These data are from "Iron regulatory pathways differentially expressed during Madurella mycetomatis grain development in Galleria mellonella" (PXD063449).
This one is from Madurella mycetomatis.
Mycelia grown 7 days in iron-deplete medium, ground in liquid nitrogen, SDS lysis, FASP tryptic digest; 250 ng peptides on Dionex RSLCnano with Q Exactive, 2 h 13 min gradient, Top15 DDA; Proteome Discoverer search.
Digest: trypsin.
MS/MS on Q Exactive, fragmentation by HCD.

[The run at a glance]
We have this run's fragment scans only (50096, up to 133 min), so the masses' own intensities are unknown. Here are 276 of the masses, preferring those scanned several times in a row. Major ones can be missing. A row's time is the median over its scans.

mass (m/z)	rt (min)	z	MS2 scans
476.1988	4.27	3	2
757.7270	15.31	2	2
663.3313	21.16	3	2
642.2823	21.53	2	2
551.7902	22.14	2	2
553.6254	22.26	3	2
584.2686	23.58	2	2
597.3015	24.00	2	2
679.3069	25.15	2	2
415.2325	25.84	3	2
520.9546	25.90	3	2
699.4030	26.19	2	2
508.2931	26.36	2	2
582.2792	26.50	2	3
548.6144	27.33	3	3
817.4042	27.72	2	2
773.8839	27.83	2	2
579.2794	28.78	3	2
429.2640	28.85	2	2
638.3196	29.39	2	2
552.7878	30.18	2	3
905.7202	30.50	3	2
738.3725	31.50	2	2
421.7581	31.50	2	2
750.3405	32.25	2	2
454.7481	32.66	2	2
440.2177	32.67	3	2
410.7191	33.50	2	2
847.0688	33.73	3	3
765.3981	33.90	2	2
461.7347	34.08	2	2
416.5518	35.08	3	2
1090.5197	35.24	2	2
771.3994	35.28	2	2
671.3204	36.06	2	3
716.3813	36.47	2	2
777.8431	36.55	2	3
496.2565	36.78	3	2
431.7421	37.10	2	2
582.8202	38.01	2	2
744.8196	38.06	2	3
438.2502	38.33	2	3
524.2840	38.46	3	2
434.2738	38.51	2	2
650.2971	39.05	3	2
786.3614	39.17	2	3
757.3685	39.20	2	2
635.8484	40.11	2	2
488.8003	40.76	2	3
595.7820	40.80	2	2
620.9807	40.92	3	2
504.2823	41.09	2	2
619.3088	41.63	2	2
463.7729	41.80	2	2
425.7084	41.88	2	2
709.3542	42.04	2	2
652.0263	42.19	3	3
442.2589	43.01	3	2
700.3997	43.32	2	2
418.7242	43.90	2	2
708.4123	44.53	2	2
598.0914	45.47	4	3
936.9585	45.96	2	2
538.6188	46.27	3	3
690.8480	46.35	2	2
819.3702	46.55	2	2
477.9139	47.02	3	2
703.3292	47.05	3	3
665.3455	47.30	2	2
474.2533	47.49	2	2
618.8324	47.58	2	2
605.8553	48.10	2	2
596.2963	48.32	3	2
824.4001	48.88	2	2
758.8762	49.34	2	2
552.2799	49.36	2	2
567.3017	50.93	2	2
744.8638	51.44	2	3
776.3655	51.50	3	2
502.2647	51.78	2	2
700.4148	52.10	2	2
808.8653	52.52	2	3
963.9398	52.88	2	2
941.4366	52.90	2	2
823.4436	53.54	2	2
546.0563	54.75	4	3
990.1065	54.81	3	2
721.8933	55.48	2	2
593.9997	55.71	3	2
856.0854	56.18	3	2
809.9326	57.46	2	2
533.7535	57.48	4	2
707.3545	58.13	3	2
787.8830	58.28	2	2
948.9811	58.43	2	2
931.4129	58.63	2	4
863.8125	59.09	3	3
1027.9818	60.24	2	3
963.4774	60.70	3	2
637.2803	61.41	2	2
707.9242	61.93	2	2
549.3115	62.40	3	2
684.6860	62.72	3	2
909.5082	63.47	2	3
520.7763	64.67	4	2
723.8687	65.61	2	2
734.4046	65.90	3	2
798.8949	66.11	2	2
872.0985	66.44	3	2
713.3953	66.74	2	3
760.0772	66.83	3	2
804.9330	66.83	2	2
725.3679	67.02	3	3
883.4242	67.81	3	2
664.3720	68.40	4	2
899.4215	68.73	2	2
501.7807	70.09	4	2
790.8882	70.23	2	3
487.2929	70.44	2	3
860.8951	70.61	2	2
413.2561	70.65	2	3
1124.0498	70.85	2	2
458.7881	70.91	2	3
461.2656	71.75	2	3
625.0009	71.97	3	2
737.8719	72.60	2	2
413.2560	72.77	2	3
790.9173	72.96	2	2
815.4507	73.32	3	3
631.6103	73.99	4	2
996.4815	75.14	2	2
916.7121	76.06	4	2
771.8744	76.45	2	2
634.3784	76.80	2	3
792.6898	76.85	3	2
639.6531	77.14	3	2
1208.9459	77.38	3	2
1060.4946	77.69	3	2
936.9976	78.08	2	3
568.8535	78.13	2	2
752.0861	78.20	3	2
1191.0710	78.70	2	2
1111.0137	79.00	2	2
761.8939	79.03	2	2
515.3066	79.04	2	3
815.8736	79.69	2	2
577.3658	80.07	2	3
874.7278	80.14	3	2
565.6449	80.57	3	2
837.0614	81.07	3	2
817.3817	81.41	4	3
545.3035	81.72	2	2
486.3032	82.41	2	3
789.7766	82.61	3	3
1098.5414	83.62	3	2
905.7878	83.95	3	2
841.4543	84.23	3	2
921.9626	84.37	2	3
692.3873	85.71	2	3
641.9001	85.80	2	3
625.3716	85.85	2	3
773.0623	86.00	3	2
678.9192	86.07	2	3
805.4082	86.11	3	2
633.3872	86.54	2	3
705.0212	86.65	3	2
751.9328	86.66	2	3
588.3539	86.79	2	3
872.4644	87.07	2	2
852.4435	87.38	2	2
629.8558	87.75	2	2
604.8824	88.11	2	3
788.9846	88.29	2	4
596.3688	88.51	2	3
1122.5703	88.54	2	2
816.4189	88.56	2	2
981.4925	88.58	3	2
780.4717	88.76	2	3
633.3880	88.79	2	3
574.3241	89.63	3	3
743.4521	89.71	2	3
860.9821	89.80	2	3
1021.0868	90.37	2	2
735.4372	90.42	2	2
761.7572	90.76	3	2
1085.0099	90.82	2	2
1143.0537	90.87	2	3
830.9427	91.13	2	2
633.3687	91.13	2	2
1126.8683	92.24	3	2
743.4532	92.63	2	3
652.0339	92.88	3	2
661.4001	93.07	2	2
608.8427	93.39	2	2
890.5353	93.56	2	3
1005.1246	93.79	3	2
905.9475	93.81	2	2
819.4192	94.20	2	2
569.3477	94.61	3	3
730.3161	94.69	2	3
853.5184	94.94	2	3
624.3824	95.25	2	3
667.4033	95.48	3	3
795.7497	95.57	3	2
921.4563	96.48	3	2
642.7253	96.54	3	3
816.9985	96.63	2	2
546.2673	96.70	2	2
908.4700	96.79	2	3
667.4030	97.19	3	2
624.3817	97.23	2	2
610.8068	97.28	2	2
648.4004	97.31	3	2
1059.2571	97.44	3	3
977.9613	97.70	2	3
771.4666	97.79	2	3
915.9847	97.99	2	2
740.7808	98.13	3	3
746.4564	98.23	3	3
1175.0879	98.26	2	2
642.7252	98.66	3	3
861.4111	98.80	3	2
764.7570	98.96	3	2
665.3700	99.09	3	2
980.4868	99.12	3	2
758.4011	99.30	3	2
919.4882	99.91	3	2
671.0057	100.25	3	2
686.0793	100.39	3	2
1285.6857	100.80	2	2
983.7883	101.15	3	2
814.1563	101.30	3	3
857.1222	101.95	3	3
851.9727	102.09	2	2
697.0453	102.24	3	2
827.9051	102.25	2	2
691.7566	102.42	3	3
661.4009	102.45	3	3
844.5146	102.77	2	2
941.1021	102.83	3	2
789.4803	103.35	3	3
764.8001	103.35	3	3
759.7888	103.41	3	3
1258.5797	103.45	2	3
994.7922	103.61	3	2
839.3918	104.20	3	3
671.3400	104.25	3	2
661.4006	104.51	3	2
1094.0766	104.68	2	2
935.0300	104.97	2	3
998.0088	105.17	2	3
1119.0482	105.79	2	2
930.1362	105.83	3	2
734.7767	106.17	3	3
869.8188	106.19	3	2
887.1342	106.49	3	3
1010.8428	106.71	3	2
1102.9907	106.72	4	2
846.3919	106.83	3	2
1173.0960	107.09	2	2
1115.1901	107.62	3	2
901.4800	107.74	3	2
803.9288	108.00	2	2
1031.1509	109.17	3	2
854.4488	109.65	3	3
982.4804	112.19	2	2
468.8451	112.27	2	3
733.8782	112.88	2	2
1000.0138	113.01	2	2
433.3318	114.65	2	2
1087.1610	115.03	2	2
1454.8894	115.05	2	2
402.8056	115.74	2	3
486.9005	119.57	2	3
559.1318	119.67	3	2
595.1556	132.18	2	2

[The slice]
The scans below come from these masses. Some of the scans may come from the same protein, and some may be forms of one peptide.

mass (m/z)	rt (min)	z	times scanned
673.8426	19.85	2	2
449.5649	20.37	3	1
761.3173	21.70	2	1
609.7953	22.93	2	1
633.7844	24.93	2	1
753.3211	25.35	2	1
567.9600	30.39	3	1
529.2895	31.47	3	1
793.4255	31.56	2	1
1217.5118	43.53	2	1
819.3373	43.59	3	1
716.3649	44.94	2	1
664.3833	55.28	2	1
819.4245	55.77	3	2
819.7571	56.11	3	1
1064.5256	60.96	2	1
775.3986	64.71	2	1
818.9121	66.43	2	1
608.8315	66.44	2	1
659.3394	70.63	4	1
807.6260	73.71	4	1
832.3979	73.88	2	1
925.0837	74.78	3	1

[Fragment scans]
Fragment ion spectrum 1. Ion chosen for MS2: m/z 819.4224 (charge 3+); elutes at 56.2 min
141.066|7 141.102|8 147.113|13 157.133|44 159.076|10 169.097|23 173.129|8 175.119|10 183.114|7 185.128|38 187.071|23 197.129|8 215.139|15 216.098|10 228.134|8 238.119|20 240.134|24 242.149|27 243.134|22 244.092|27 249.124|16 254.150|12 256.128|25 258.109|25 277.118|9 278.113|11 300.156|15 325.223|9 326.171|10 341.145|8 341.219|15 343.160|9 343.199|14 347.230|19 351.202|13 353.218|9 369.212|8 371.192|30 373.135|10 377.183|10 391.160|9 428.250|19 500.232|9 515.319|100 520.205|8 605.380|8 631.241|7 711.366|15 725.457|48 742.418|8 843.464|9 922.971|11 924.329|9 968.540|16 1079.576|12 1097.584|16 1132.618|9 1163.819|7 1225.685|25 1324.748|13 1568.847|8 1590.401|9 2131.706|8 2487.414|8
Ions assigned: 147.113 -> y1, 157.133 -> a2, 185.128 -> b2, 238.119 -> int. PAS-H2O, 242.149 -> b3, 256.128 -> int. PAS, 258.109 -> int. AGE, 300.156 -> int. GEI, 341.145 -> int. NEP, 343.160 -> int. NEV, 343.199 -> a4, 347.230 -> y3, 369.212 -> int. LPAS, 371.192 -> b4, 373.135 -> int. ENE, 391.160 -> int. FEN, 515.319 -> y5, 520.205 -> int. EFEN, 725.457 -> y7, 968.540 -> y9, 1079.576 -> y10-H2O, 1097.584 -> y10, 1225.685 -> y11, 1324.748 -> y12
Peptide matches:
1. LAGEIEFENEVKENEPLPASIK | 99%
Source protein: Mitochondrial acidic protein mam33 (MMYC01_208222, A0A175VTP0)

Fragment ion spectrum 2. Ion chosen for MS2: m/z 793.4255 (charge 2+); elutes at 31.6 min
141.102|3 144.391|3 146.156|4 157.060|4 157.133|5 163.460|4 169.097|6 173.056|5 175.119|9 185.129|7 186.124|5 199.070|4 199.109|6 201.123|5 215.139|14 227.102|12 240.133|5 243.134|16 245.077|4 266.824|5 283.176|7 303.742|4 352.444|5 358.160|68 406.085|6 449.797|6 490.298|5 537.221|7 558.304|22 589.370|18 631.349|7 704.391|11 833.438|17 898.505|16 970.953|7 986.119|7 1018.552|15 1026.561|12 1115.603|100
Ions assigned: 175.119 -> y1, 186.124 -> int. GK, 201.123 -> int. VT, 215.139 -> a2, 243.134 -> b2, 245.077 -> int. ED, 283.176 -> int. PGK, 358.160 -> b3, 490.298 -> y4, 558.304 -> y10^2+, 589.370 -> y5, 704.391 -> y6, 833.438 -> y7, 1018.552 -> y9, 1115.603 -> y10
Peptide matches:
1. IEDIPGKEDVTLTR | 99%
Source protein: Mitochondrial acidic protein mam33 (MMYC01_208222, A0A175VTP0)

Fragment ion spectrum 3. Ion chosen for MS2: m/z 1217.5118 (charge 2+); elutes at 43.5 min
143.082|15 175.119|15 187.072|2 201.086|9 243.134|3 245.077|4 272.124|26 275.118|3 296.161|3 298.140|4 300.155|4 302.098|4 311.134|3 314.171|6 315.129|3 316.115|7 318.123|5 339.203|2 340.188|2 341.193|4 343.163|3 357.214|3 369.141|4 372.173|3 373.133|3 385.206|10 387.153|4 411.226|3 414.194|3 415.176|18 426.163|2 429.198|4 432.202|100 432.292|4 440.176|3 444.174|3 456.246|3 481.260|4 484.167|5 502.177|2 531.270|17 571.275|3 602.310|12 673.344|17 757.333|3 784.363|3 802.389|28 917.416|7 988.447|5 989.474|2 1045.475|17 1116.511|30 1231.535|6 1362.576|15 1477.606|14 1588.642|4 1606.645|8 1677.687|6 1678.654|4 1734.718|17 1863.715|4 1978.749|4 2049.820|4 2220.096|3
Ions assigned: 143.082 -> b2, 175.119 -> y1, 187.072 -> int. AD, 201.086 -> int. AE, 243.134 -> int. EL, 245.077 -> int. DE, 272.124 -> b3, 296.161 -> int. AEL-H2O, 300.155 -> int. LAD, 302.098 -> int. DEG, 314.171 -> int. AEL, 315.129 -> int. DAGA, 316.115 -> int. ADE, 318.123 -> y2-NH3, 339.203 -> int. AAVP, 357.214 -> a4, 373.133 -> int. ADEG, 385.206 -> b4, 387.153 -> int. EGAE, 414.194 -> y3-H2O, 415.176 -> y3-NH3, 429.198 -> int. ELAD, 432.202 -> y3, 456.246 -> b5, 531.270 -> y4, 571.275 -> b6, 602.310 -> y5, 673.344 -> y6, 757.333 -> b8, 802.389 -> y7, 917.416 -> y8, 988.447 -> y9, 1045.475 -> y10, 1116.511 -> y11, 1231.535 -> y12, 1362.576 -> y13, 1477.606 -> y14, 1588.642 -> y15-H2O, 1606.645 -> y15, 1677.687 -> y16, 1734.718 -> y17, 2049.820 -> y20
Peptide matches:
1. AAELADEGAEDMDAGADEAAVPC(+57.02)R | 99%
Source protein: Mitochondrial acidic protein mam33 (MMYC01_208222, A0A175VTP0)

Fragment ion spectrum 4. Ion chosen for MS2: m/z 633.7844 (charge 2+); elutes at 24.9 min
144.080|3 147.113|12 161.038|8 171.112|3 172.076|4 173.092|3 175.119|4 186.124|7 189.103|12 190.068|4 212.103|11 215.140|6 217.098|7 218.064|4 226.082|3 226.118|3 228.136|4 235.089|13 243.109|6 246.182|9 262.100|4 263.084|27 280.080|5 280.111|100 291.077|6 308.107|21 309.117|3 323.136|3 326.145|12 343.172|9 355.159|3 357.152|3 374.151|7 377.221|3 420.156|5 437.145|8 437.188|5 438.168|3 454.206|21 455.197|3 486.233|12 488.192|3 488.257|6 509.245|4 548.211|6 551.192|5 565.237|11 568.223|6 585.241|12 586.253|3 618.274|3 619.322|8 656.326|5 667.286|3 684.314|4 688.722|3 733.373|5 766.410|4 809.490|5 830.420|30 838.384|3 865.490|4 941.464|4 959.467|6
Ions assigned: 147.113 -> y1, 212.103 -> int. PN, 243.109 -> int. NQ, 246.182 -> y2, 280.111 -> a2, 308.107 -> b2, 326.145 -> int. PNN, 357.152 -> int. NNQ, 374.151 -> int. NQM, 377.221 -> y3, 437.145 -> b3, 454.206 -> int. PNNQ, 488.192 -> int. NNQM, 488.257 -> y4-NH3, 619.322 -> y5, 684.314 -> int. PNNQMV, 733.373 -> y6, 830.420 -> y7, 941.464 -> y8-H2O, 959.467 -> y8
Peptide matches:
1. C(+57.02)FEPNNQMVK | 99%
Source protein: Tubulin alpha chain (MMYC01_202295, A0A175W8P0)

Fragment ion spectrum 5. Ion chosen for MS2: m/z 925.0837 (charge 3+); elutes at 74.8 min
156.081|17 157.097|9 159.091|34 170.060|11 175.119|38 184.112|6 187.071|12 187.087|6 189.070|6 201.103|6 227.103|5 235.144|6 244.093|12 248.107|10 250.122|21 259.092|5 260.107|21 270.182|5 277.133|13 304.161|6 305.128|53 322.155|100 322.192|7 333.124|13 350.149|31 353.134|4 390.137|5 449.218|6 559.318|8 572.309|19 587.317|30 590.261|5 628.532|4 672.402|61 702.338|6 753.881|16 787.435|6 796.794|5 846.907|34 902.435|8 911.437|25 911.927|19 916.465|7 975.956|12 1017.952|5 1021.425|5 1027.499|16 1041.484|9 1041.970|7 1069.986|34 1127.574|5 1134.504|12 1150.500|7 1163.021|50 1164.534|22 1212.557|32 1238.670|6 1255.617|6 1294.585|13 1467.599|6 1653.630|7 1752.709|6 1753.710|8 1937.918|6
Ions assigned: 157.097 -> int. VG, 159.091 -> immonium W, 175.119 -> y1, 187.071 -> int. GE, 189.070 -> int. GM, 244.093 -> int. GEG, 259.092 -> int. EE, 304.161 -> y2, 322.155 -> a2, 350.149 -> b2, 449.218 -> b3, 559.318 -> y5, 572.309 -> y10^2+, 672.402 -> y6, 753.881 -> y13^2+, 787.435 -> y7, 846.907 -> y15^2+, 902.435 -> y16-H2O^2+, 911.437 -> y16^2+, 916.465 -> y8, 975.956 -> y17^2+, 1041.484 -> y18^2+, 1069.986 -> y19^2+, 1134.504 -> y20^2+, 1163.021 -> y21^2+, 1212.557 -> y22^2+, 1255.617 -> y11-NH3
Peptide matches:
1. WYVGEGMEEGEFSEAREDLAALER | 99%
Source protein: Tubulin alpha chain (MMYC01_202295, A0A175W8P0)

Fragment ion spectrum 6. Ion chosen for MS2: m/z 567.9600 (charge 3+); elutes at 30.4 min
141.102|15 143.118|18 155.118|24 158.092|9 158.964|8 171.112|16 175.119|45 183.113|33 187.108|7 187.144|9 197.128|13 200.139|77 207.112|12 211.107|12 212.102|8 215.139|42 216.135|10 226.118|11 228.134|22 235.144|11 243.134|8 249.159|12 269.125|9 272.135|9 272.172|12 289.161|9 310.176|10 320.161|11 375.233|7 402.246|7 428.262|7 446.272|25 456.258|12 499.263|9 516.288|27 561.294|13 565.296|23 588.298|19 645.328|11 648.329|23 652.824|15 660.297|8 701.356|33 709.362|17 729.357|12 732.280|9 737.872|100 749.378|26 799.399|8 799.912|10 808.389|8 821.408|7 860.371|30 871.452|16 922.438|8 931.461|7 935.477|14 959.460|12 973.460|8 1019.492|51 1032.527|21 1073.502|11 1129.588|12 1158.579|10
Ions assigned: 143.118 -> int. LG-CO, 158.092 -> y1-NH3, 171.112 -> int. LG, 175.119 -> y1, 200.139 -> a2, 211.107 -> b2-NH3, 212.102 -> int. PN, 215.139 -> int. LE-CO, 228.134 -> b2, 243.134 -> int. LE, 272.135 -> y2-NH3, 289.161 -> y2, 402.246 -> y3, 456.258 -> int. GLER, 499.263 -> y4-NH3, 516.288 -> y4, 588.298 -> y9^2+, 645.328 -> y5, 652.824 -> y10^2+, 709.362 -> y11^2+, 729.357 -> y12-NH3^2+, 737.872 -> y12^2+, 808.389 -> y6, 922.438 -> y7, 1019.492 -> y8
Peptide matches:
1. NLGLERPNYENLNR | 99%
Source protein: Tubulin alpha chain (MMYC01_202295, A0A175W8P0)

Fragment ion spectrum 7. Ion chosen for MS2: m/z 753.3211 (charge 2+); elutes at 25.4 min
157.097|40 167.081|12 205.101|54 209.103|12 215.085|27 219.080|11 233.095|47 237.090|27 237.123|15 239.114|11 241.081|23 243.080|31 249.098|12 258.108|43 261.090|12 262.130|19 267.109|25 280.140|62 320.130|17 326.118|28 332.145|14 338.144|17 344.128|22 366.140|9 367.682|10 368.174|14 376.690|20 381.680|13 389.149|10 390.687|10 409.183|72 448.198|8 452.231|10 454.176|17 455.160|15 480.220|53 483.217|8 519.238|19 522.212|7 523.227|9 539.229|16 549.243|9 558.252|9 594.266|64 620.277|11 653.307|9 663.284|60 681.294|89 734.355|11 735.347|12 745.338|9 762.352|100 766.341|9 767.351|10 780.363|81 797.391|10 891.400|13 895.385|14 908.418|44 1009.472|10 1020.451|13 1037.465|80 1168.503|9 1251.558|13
Ions assigned: 205.101 -> int. MT-CO, 209.103 -> int. AH, 215.085 -> int. MT-H2O, 219.080 -> y2-H2O, 233.095 -> int. MT, 237.090 -> y2, 239.114 -> int. HE-CO, 243.080 -> int. EM-H2O, 249.098 -> int. HE-H2O, 258.108 -> int. QE, 261.090 -> int. EM, 262.130 -> b3-H2O, 267.109 -> int. HE, 280.140 -> b3, 320.130 -> y3-H2O, 332.145 -> b7-H2O^2+, 338.144 -> int. AHE, 381.680 -> b8-H2O^2+, 389.149 -> int. QEM, 390.687 -> b8^2+, 409.183 -> b4, 480.220 -> b5, 519.238 -> b10^2+, 594.266 -> b6, 663.284 -> b7-H2O, 681.294 -> b7, 762.352 -> b8-H2O, 780.363 -> b8, 891.400 -> b9-NH3, 908.418 -> b9, 1009.472 -> a10, 1037.465 -> b10, 1168.503 -> b11
Peptide matches:
1. AAHEANSVQEMTMS | 99%
Source protein: Tubulin alpha chain (MMYC01_202295, A0A175W8P0)

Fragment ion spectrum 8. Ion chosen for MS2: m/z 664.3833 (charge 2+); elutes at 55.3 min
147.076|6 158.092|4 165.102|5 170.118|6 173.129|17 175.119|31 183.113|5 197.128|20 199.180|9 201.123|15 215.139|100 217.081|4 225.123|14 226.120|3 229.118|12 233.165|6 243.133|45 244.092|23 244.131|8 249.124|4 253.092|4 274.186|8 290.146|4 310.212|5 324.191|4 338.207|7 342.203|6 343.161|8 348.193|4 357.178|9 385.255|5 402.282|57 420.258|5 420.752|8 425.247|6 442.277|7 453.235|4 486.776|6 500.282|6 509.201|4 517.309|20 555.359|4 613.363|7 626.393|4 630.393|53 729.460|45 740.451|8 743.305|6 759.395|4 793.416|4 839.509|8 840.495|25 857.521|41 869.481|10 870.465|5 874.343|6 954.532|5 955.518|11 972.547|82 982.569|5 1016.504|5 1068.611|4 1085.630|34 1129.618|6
Ions assigned: 158.092 -> y1-NH3, 175.119 -> y1, 201.123 -> int. ID-CO, 215.139 -> a2, 225.123 -> b2-H2O, 229.118 -> int. ID, 243.133 -> b2, 244.092 -> int. DQ, 244.131 -> int. DK, 274.186 -> y2, 338.207 -> b3-H2O, 342.203 -> int. LID, 343.161 -> int. DQV, 357.178 -> int. IDQ, 385.255 -> y3-NH3, 402.282 -> y3, 420.258 -> y7-H2O^2+, 420.752 -> y7-NH3^2+, 453.235 -> b4-H2O, 486.776 -> y8^2+, 500.282 -> y4-NH3, 517.309 -> y4, 613.363 -> y5-NH3, 630.393 -> y5, 729.460 -> y6, 839.509 -> y7-H2O, 840.495 -> y7-NH3, 857.521 -> y7, 954.532 -> y8-H2O, 955.518 -> y8-NH3, 972.547 -> y8, 1068.611 -> y9-NH3, 1085.630 -> y9
Peptide matches:
1. ELIDQVLDKVR | 99%
Source protein: Tubulin alpha chain (MMYC01_202295, A0A175W8P0)

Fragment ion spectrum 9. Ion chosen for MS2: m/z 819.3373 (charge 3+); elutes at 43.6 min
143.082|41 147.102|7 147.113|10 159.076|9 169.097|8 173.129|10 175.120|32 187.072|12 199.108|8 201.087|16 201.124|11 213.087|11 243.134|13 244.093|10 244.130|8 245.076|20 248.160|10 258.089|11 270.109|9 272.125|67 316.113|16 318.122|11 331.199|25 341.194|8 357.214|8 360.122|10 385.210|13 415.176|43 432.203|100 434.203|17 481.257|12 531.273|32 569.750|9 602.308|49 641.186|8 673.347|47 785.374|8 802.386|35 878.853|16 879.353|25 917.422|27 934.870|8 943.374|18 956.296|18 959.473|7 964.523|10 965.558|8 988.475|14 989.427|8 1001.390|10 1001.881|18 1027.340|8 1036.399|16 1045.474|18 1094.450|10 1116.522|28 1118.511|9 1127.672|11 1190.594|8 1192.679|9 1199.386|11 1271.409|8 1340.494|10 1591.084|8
Against scan 3, this peptide measures about 21.98 Da heavier. Shared peaks include that scan's y3, y4, y5, y6, y7, y8, y10 and y11.
Ions assigned: 143.082 -> b2, 159.076 -> int. AD-CO, 175.120 -> y1, 187.072 -> int. AD, 201.087 -> int. AE, 243.134 -> int. EL, 244.093 -> int. DAG, 244.130 -> a3, 245.076 -> int. DE, 258.089 -> int. PC(+57.02), 272.125 -> b3, 316.113 -> int. ADE, 318.122 -> y2-NH3, 357.214 -> a4, 385.210 -> b4, 415.176 -> y3-NH3, 432.203 -> y3, 531.273 -> y4, 602.308 -> y5, 673.347 -> y6, 785.374 -> y7-NH3, 802.386 -> y7, 878.853 -> y17^2+, 879.353 -> y17^2+ iso1, 917.422 -> y8, 943.374 -> y18^2+, 1036.399 -> y20^2+, 1045.474 -> y10, 1116.522 -> y11, 1340.494 -> b13
Peptide matches:
1. AAELADEGAEDMDAGADEAAVPC(+57.02)R with a sodium ion in place of a proton (+21.982 Da); the site is not settled | 90%
Source protein: Mitochondrial acidic protein mam33 (MMYC01_208222, A0A175VTP0)

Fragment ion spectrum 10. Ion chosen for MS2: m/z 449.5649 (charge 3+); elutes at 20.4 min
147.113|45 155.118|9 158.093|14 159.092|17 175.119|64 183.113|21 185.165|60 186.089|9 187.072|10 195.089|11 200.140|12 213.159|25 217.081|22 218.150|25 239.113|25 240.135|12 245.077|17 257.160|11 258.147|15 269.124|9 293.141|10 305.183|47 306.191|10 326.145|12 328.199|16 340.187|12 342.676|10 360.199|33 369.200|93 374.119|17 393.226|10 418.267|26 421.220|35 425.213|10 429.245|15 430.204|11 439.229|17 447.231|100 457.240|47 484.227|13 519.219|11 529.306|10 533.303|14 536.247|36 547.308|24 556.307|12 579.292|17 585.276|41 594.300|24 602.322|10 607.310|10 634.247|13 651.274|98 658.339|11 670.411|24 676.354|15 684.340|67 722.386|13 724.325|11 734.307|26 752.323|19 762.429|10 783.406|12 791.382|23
Ions assigned: 147.113 -> y1, 183.113 -> b2-NH3, 200.140 -> b2, 218.150 -> y2, 305.183 -> y3, 328.199 -> b4, 374.119 -> int. DEE, 418.267 -> y4, 429.245 -> a5, 439.229 -> b5-H2O, 457.240 -> b5, 547.308 -> y5, 556.307 -> b6, 658.339 -> y6-H2O, 676.354 -> y6, 791.382 -> y7
Peptide matches:
1. KAAGEVDEELSAK | 98%
Source protein: Mitochondrial acidic protein mam33 (MMYC01_208222, A0A175VTP0)
Likely interfering peptide: RTYDDTFSGQR (3+, m/z 449.21): 175.119 -> y1, 360.199 -> y3, 421.220 -> b3, 447.231 -> y4, 536.247 -> b4, 594.300 -> y5, 651.274 -> b5, 752.323 -> b6

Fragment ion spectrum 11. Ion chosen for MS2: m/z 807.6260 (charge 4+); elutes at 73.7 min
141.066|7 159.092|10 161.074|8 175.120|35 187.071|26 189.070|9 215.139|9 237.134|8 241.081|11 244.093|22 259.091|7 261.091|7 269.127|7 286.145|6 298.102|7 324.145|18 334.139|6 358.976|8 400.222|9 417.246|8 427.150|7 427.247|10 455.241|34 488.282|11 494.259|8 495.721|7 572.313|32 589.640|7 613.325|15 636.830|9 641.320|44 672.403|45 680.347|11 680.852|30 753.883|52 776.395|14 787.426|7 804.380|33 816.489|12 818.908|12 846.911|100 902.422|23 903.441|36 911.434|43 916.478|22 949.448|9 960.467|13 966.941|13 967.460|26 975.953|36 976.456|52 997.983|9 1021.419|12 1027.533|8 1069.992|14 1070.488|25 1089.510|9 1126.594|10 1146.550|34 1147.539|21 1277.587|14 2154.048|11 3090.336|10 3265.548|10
Against scan 5, the neutral mass is about 454.25 Da heavier. The peaks in common include scan 5's y7, y8, y10^2+, y13^2+, y15^2+, y16^2+, y17^2+ and y19^2+. Shifted by that mass: that scan's b2 to 804.380 (b6 here).
Ions assigned: 159.092 -> immonium W, 161.074 -> int. GM-CO, 175.120 -> y1, 187.071 -> int. GE, 189.070 -> int. GM, 237.134 -> int. VH, 241.081 -> int. EE-H2O, 244.093 -> int. GEG, 259.091 -> int. EE, 261.091 -> int. ME, 324.145 -> int. HW, 334.139 -> int. GEF, 400.222 -> y3-NH3, 417.246 -> y3, 427.247 -> a4, 455.241 -> b4, 488.282 -> y4, 572.313 -> y10^2+, 613.325 -> a5, 636.830 -> y11^2+, 641.320 -> b5, 672.403 -> y6, 680.347 -> y12^2+, 753.883 -> y13^2+, 787.426 -> y7, 804.380 -> b6, 846.911 -> y15^2+, 902.422 -> y16-H2O^2+, 903.441 -> b7, 911.434 -> y16^2+, 916.478 -> y8, 960.467 -> b8, 966.941 -> y17-H2O^2+, 967.460 -> y17-NH3^2+, 975.953 -> y17^2+, 976.456 -> y17^2+ iso1, 1069.992 -> y19^2+, 1070.488 -> y19^2+ iso1, 1089.510 -> b9, 1126.594 -> y10-NH3, 1146.550 -> b10, 1277.587 -> b11
Peptide matches:
1. AFVHWYVGEGMEEGEFSEAREDLAALER | 99%
Source protein: Tubulin alpha chain (MMYC01_202295, A0A175W8P0)

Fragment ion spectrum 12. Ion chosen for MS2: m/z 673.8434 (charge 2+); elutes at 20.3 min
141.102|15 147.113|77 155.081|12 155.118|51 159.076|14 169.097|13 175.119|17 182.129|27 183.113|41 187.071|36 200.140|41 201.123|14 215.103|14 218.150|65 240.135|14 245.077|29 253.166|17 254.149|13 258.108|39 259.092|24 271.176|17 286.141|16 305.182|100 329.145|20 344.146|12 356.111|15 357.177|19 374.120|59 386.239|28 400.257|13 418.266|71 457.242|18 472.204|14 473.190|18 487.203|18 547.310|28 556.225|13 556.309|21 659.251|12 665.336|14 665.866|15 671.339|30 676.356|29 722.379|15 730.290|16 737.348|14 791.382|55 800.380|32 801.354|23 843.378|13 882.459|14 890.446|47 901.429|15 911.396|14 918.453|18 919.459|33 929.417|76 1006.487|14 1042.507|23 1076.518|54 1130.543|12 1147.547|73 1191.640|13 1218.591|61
The same neutral mass as scan 10, in a different charge state and at about the same time. The peaks in common include scan 10's b6, y1, y2, y3, y4, y5, y6 and y7.
Ions assigned: 147.113 -> y1, 159.076 -> int. SA, 182.129 -> b2-H2O, 183.113 -> b2-NH3, 187.071 -> int. GE, 200.140 -> b2, 201.123 -> y2-NH3, 215.103 -> int. VD, 218.150 -> y2, 245.077 -> int. DE, 253.166 -> b3-H2O, 254.149 -> b3-NH3, 258.108 -> int. AGE, 259.092 -> int. EE, 271.176 -> b3, 286.141 -> int. GEV, 305.182 -> y3, 329.145 -> int. AAGE, 344.146 -> int. EVD, 356.111 -> int. DEE-H2O, 357.177 -> int. AGEV, 374.120 -> int. DEE, 400.257 -> y4-H2O, 418.266 -> y4, 457.242 -> b5, 473.190 -> int. EVDE, 487.203 -> int. DEEL, 547.310 -> y5, 556.309 -> b6, 665.336 -> p-NH3^2+, 671.339 -> b7, 676.356 -> y6, 791.382 -> y7, 800.380 -> b8, 890.446 -> y8, 901.429 -> a9, 929.417 -> b9, 1042.507 -> b10, 1076.518 -> y10, 1147.547 -> y11, 1218.591 -> y12
Peptide matches:
1. KAAGEVDEELSAK | 99%
Source protein: Mitochondrial acidic protein mam33 (MMYC01_208222, A0A175VTP0)

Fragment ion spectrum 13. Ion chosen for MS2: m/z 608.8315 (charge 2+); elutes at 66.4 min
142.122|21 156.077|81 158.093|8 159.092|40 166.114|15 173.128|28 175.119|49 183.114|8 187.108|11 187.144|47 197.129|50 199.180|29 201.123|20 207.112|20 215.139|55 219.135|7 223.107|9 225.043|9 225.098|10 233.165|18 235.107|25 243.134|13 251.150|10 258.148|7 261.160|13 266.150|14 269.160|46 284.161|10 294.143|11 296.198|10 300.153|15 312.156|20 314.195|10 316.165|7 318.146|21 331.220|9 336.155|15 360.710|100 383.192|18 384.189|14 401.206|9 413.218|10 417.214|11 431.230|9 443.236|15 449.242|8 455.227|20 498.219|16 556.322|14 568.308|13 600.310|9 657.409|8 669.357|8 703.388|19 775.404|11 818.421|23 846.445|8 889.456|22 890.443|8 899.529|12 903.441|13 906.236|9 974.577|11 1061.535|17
Ions assigned: 156.077 -> y1, 187.144 -> a2, 197.129 -> b2-H2O, 215.139 -> b2, 251.150 -> y2-H2O, 269.160 -> y2, 296.198 -> b3-H2O, 300.153 -> int. IAD, 318.146 -> int. SFT-H2O, 336.155 -> int. SFT, 384.189 -> y3, 401.206 -> int. TIAD, 449.242 -> int. SFTI, 455.227 -> y4, 568.308 -> y5, 669.357 -> y6
Peptide matches:
1. ITVSFTIADLH | 99%
Source protein: Mitochondrial acidic protein mam33 (MMYC01_208222, A0A175VTP0)

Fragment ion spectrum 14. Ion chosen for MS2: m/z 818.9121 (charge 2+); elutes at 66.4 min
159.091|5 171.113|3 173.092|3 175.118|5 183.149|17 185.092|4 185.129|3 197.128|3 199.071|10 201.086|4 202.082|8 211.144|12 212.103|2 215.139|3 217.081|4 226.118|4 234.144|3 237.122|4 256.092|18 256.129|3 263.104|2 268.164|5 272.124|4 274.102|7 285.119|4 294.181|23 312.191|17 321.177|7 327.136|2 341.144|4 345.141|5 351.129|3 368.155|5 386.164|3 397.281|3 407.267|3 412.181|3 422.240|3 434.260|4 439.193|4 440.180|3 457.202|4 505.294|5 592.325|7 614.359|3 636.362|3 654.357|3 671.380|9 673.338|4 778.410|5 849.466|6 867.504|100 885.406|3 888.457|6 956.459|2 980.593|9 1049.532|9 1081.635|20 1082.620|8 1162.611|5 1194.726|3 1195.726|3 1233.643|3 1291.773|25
Ions assigned: 159.091 -> immonium W, 202.082 -> b2, 234.144 -> y2, 285.119 -> b3-H2O, 321.177 -> y3, 386.164 -> b4-H2O, 434.260 -> y4, 457.202 -> b5-H2O, 505.294 -> y5, 592.325 -> y6, 778.410 -> y7, 1049.532 -> y10, 1162.611 -> y11, 1233.643 -> y12
Peptide matches:
1. SNTTAIAEAWSALSSK | 90%
Source protein: Tubulin alpha chain (MMYC01_202295, A0A175W8P0)

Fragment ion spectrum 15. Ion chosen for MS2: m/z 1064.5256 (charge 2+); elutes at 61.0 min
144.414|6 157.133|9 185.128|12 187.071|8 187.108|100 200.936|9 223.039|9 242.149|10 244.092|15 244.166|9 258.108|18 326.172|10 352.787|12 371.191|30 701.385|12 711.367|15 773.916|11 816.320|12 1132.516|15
Relative to scan 1, this peptide measures about 328.21 Da lighter. Shared peaks include that scan's b2, b3 and b4. Shifted by that mass: that scan's y5 to 187.108 (y2 here).
Ions assigned: 157.133 -> a2, 185.128 -> b2, 187.071 -> int. GE, 187.108 -> y2, 242.149 -> b3, 244.092 -> int. EN, 258.108 -> int. AGE, 371.191 -> b4, 1132.516 -> b10
Peptide matches:
1. LAGEIEFENEVKENEPLPA | 90%
Source protein: Mitochondrial acidic protein mam33 (MMYC01_208222, A0A175VTP0)

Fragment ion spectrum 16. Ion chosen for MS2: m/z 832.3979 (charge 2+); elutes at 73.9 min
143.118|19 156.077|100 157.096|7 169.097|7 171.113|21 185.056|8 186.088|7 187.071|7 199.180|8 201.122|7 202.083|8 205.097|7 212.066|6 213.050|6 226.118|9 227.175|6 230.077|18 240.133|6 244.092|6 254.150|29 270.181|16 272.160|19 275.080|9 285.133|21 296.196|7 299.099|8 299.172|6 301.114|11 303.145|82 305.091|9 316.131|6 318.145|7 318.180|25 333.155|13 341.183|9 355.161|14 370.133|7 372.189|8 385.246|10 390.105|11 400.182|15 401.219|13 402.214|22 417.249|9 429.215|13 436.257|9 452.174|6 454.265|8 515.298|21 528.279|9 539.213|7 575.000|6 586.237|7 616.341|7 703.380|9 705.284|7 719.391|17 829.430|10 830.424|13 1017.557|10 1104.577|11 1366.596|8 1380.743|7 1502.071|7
Ions assigned: 143.118 -> a2, 156.077 -> y1, 171.113 -> b2, 285.133 -> y2-H2O, 299.172 -> int. GLQ, 301.114 -> int. ADN, 303.145 -> y2, 305.091 -> int. C(+57.02)SG, 318.180 -> int. GFL, 333.155 -> int. QGF, 372.189 -> a4, 390.105 -> int. DNC(+57.02), 400.182 -> b4, 402.214 -> y3, 417.249 -> int. GFLV, 515.298 -> y4, 719.391 -> y6, 830.424 -> y7-NH3, 1017.557 -> y9, 1104.577 -> y10
Peptide matches:
1. VADNC(+57.02)SGLQGFLVFH | 99%
Source protein: Tubulin alpha chain (MMYC01_202295, A0A175W8P0)

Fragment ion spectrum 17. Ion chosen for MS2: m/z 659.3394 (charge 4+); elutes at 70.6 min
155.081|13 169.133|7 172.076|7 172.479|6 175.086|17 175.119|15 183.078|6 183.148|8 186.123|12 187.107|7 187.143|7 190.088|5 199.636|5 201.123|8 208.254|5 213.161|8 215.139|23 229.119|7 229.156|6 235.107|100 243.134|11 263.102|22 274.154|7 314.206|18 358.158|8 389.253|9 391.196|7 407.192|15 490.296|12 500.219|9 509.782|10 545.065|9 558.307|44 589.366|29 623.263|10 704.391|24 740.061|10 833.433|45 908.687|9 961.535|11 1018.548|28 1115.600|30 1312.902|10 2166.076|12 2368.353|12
Relative to scan 2, this peptide measures about 1048.49 Da heavier. The peaks in common include scan 2's y1, y4, y5, y6, y7, y9, y10 and y10^2+.
Ions assigned: 155.081 -> int. GP, 175.119 -> y1, 186.123 -> y3-H2O^2+, 187.143 -> int. TL-CO, 201.123 -> int. VT, 215.139 -> int. TL, 229.119 -> int. DI, 235.107 -> a2, 243.134 -> int. LE, 263.102 -> b2, 314.206 -> int. VTL, 358.158 -> int. LEN(+0.98), 389.253 -> y3, 490.296 -> y4, 509.782 -> y9^2+, 558.307 -> y10^2+, 589.366 -> y5, 704.391 -> y6, 833.433 -> y7, 961.535 -> y8, 1018.548 -> y9, 1115.600 -> y10
Peptide matches:
1. DFLEN(+0.98)GPFKIEDIPGKEDVTLTR | 85%
2. DFLENGPFKIEDIPGKEDVTLTR at M+1 | 5%
Either deamidation, or the instrument picked a heavier isotope.
Source protein: Mitochondrial acidic protein mam33 (MMYC01_208222, A0A175VTP0)

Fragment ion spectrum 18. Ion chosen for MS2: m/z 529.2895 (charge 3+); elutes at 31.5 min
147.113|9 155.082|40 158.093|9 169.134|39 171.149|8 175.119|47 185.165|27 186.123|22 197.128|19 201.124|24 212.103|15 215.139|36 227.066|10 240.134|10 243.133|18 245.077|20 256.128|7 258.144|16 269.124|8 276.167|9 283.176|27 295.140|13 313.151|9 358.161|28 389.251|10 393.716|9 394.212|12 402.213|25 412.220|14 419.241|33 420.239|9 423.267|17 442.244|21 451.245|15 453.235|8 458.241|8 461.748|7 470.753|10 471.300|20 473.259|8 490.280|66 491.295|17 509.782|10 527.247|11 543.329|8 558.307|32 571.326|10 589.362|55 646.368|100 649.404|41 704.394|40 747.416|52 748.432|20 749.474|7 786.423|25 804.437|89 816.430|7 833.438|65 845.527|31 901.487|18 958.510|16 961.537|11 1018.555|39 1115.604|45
Same neutral mass as scan 2, at another charge and at about the same time. The peaks in common include scan 2's b3, y1, y5, y6, y7, y9, y10 and y10^2+.
Ions assigned: 158.093 -> y1-NH3, 175.119 -> y1, 186.123 -> y3-H2O^2+, 215.139 -> a2, 243.133 -> b2, 276.167 -> y2, 283.176 -> int. PGK, 358.161 -> b3, 389.251 -> y3, 412.220 -> int. PGKE, 453.235 -> b4-H2O, 509.782 -> y9^2+, 527.247 -> int. PGKED, 558.307 -> y10^2+, 589.362 -> y5, 704.394 -> y6, 833.438 -> y7, 961.537 -> y8, 1018.555 -> y9, 1115.604 -> y10
Peptide matches:
1. IEDIPGKEDVTLTR | 90%
Source protein: Mitochondrial acidic protein mam33 (MMYC01_208222, A0A175VTP0)

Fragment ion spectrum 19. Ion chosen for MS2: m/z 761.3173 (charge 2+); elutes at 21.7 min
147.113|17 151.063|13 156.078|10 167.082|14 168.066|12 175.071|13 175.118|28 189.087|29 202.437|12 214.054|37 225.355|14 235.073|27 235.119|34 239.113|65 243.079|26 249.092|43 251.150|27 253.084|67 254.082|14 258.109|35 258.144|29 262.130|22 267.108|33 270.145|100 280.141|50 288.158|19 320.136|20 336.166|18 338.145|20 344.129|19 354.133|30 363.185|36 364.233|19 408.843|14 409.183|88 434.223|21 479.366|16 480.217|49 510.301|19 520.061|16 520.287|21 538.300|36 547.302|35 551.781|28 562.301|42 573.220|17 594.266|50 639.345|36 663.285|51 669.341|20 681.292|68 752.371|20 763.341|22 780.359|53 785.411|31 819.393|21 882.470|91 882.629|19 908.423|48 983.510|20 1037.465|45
Relative to scan 7, the neutral mass is about 15.99 Da heavier. Recurring here: that scan's b3, b4, b5, b6, b7, b8, b9 and b10. Shifted by that mass: that scan's y2 to 253.084.
Ions assigned: 189.087 -> y2-CH4SO, 235.073 -> y2-H2O, 253.084 -> y2, 262.130 -> b3-H2O, 280.141 -> b3, 320.136 -> int. AHE-H2O, 338.145 -> int. AHE, 354.133 -> y3, 409.183 -> b4, 480.217 -> b5, 594.266 -> b6, 663.285 -> b7-H2O, 681.292 -> b7, 752.371 -> a8, 763.341 -> b8-NH3, 780.359 -> b8, 908.423 -> b9, 1037.465 -> b10
Peptide matches:
1. AAHEANSVQEMTM(+15.99)S | 98%
Source protein: Tubulin alpha chain (MMYC01_202295, A0A175W8P0)

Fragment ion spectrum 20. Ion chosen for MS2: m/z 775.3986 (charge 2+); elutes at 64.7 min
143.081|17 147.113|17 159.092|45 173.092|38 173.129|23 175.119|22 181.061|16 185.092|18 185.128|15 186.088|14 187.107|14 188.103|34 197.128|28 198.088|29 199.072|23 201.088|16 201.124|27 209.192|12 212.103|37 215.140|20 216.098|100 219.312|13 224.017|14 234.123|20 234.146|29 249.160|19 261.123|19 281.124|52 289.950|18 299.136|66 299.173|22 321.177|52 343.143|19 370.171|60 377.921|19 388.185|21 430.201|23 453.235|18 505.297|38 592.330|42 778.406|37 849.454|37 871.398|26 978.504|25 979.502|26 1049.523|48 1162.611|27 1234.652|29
Compared with scan 14, the neutral mass is about 87.03 Da lighter. Recurring here: scan 14's y2, y3, y5, y6, y7, y10 and y11.
Ions assigned: 147.113 -> y1, 159.092 -> immonium W, 173.092 -> int. TA, 173.129 -> int. LS-CO, 185.128 -> int. AI, 188.103 -> a2, 198.088 -> b2-H2O, 199.072 -> b2-NH3, 201.088 -> int. AE, 201.124 -> int. LS, 216.098 -> b2, 234.146 -> y2, 299.136 -> b3-H2O, 321.177 -> y3, 370.171 -> b4-H2O, 388.185 -> b4, 505.297 -> y5, 592.330 -> y6, 778.406 -> y7, 849.454 -> y8, 978.504 -> y9, 979.502 -> y9 iso1, 1049.523 -> y10, 1162.611 -> y11
Peptide matches:
1. NTTAIAEAWSALSSK | 99%
Source protein: Tubulin alpha chain (MMYC01_202295, A0A175W8P0)

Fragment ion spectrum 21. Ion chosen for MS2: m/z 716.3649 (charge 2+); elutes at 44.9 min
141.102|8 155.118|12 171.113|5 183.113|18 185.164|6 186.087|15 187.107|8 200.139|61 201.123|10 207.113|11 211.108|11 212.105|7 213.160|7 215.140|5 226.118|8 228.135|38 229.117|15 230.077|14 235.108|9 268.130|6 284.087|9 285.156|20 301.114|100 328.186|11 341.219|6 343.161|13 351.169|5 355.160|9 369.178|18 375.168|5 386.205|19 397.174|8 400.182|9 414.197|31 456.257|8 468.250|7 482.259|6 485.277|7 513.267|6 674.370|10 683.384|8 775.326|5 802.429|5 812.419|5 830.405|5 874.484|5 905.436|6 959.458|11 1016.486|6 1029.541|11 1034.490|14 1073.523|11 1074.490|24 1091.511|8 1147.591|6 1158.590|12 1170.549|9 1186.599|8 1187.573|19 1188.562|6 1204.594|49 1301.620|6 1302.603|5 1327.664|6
Ions assigned: 200.139 -> a2, 211.108 -> b2-NH3, 228.135 -> b2, 229.117 -> y2-NH3, 268.130 -> b3-NH3, 285.156 -> b3, 375.168 -> int. PNY, 456.257 -> int. GLER, 683.384 -> b6, 1016.486 -> y8-H2O, 1034.490 -> y8, 1187.573 -> y10-NH3, 1204.594 -> y10
Peptide matches:
1. NLGLERPNYENL | 99%
Source protein: Tubulin alpha chain (MMYC01_202295, A0A175W8P0)

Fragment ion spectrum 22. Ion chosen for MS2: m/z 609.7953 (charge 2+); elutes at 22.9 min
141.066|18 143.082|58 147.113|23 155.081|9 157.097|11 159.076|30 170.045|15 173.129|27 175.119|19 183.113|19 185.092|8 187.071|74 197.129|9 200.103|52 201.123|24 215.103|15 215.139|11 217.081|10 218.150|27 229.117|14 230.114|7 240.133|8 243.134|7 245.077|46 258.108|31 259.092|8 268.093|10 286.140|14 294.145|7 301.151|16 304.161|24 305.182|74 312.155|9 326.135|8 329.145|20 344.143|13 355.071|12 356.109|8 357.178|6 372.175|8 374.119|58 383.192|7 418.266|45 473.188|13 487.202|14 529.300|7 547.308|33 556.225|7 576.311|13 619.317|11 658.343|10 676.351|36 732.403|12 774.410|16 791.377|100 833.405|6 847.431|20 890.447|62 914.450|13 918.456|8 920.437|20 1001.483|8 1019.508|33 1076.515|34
Against scan 12, this peptide measures about 128.10 Da lighter. Shared peaks include scan 12's y2, y3, y4, y5, y6, y7, y8 and y10. Shifted by that mass: scan 12's b3 to 143.082 (b2 here), b5 to 329.145 (b4 here).
Ions assigned: 141.066 -> int. SA-H2O, 143.082 -> b2, 147.113 -> y1, 159.076 -> int. SA, 187.071 -> int. GE, 200.103 -> b3, 201.123 -> y2-NH3, 215.103 -> int. VD, 215.139 -> int. EL-CO, 217.081 -> int. DE-CO, 218.150 -> y2, 229.117 -> int. EV, 243.134 -> int. EL, 245.077 -> int. DE, 258.108 -> int. AGE, 259.092 -> int. EE, 286.140 -> int. GEV, 301.151 -> a4, 305.182 -> y3, 326.135 -> int. EVD-H2O, 329.145 -> b4, 344.143 -> int. EVD, 356.109 -> int. DEE-H2O, 357.178 -> int. AGEV, 372.175 -> int. EEL, 374.119 -> int. DEE, 418.266 -> y4, 473.188 -> int. EVDE, 487.202 -> int. DEEL, 529.300 -> y5-H2O, 547.308 -> y5, 658.343 -> y6-H2O, 676.351 -> y6, 791.377 -> y7, 890.447 -> y8, 1001.483 -> y9-H2O, 1076.515 -> y10
Peptide matches:
1. AAGEVDEELSAK | 99%
Source protein: Mitochondrial acidic protein mam33 (MMYC01_208222, A0A175VTP0)

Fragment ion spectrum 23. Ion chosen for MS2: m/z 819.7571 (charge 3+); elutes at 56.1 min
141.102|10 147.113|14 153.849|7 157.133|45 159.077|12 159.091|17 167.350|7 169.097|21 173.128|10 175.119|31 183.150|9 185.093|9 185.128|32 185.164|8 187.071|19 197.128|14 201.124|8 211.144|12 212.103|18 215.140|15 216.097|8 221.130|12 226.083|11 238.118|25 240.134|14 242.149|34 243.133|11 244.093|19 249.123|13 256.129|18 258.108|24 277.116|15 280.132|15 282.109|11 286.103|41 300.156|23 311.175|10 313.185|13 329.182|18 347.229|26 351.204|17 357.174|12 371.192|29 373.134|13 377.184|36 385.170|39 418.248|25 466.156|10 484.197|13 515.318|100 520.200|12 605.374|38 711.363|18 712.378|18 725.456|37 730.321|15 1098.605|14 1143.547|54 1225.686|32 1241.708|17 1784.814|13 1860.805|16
Ions assigned: 147.113 -> y1, 157.133 -> a2, 185.128 -> b2, 201.124 -> y4-NH3^2+, 238.118 -> int. PAS-H2O, 242.149 -> b3, 256.129 -> int. PAS, 258.108 -> int. AGE, 300.156 -> int. GEI, 347.229 -> y3, 371.192 -> b4, 373.134 -> int. ENE, 515.318 -> y5, 520.200 -> int. EFEN, 725.456 -> y7, 1225.686 -> y11
Peptide matches:
1. LAGEIEFENEVKENEPLPASIK at M+1 | 90%
Source protein: Mitochondrial acidic protein mam33 (MMYC01_208222, A0A175VTP0)

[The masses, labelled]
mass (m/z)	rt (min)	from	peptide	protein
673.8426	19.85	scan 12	KAAGEVDEELSAK	Mitochondrial acidic protein mam33 (A0A175VTP0)
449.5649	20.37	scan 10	KAAGEVDEELSAK	Mitochondrial acidic protein mam33 (A0A175VTP0)
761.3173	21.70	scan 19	AAHEANSVQEMTM(+15.99)S	Tubulin alpha chain (A0A175W8P0)
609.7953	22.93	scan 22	AAGEVDEELSAK	Mitochondrial acidic protein mam33 (A0A175VTP0)
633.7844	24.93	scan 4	C(+57.02)FEPNNQMVK	Tubulin alpha chain (A0A175W8P0)
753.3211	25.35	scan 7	AAHEANSVQEMTMS	Tubulin alpha chain (A0A175W8P0)
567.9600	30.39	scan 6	NLGLERPNYENLNR	Tubulin alpha chain (A0A175W8P0)
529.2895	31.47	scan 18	IEDIPGKEDVTLTR	Mitochondrial acidic protein mam33 (A0A175VTP0)
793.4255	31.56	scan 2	IEDIPGKEDVTLTR	Mitochondrial acidic protein mam33 (A0A175VTP0)
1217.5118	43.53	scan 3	AAELADEGAEDMDAGADEAAVPC(+57.02)R	Mitochondrial acidic protein mam33 (A0A175VTP0)
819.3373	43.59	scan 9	AAELADEGAEDMDAGADEAAVPC(+57.02)R, carrying a sodium ion in place of a proton (+21.982 Da) at an undetermined site	Mitochondrial acidic protein mam33 (A0A175VTP0)
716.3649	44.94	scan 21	NLGLERPNYENL	Tubulin alpha chain (A0A175W8P0)
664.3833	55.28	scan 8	ELIDQVLDKVR	Tubulin alpha chain (A0A175W8P0)
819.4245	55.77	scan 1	LAGEIEFENEVKENEPLPASIK	Mitochondrial acidic protein mam33 (A0A175VTP0)
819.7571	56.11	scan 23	LAGEIEFENEVKENEPLPASIK at M+1	Mitochondrial acidic protein mam33 (A0A175VTP0)
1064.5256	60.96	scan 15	LAGEIEFENEVKENEPLPA	Mitochondrial acidic protein mam33 (A0A175VTP0)
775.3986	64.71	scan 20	NTTAIAEAWSALSSK	Tubulin alpha chain (A0A175W8P0)
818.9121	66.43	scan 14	SNTTAIAEAWSALSSK	Tubulin alpha chain (A0A175W8P0)
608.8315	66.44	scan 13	ITVSFTIADLH	Mitochondrial acidic protein mam33 (A0A175VTP0)
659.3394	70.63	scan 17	DFLEN(+0.98)GPFKIEDIPGKEDVTLTR	Mitochondrial acidic protein mam33 (A0A175VTP0)
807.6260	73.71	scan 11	AFVHWYVGEGMEEGEFSEAREDLAALER	Tubulin alpha chain (A0A175W8P0)
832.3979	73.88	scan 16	VADNC(+57.02)SGLQGFLVFH	Tubulin alpha chain (A0A175W8P0)
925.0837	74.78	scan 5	WYVGEGMEEGEFSEAREDLAALER	Tubulin alpha chain (A0A175W8P0)

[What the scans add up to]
- Scans 1, 2, 3, 9, 10, 12, 13, 15, 17, 18, 22 and 23: 8 peptides of Mitochondrial acidic protein mam33 (MMYC01_208222, A0A175VTP0). These scans cover residues 59-116, 123-133 and 168-191 of its 302 residues.
- Scans 4, 5, 6, 7, 8, 11, 14, 16, 19, 20 and 21: 10 peptides of Tubulin alpha chain (MMYC01_202295, A0A175W8P0). These scans cover residues 113-123, 125-139, 216-229, 281-304, 379-394 and 403-430 of its 449 residues.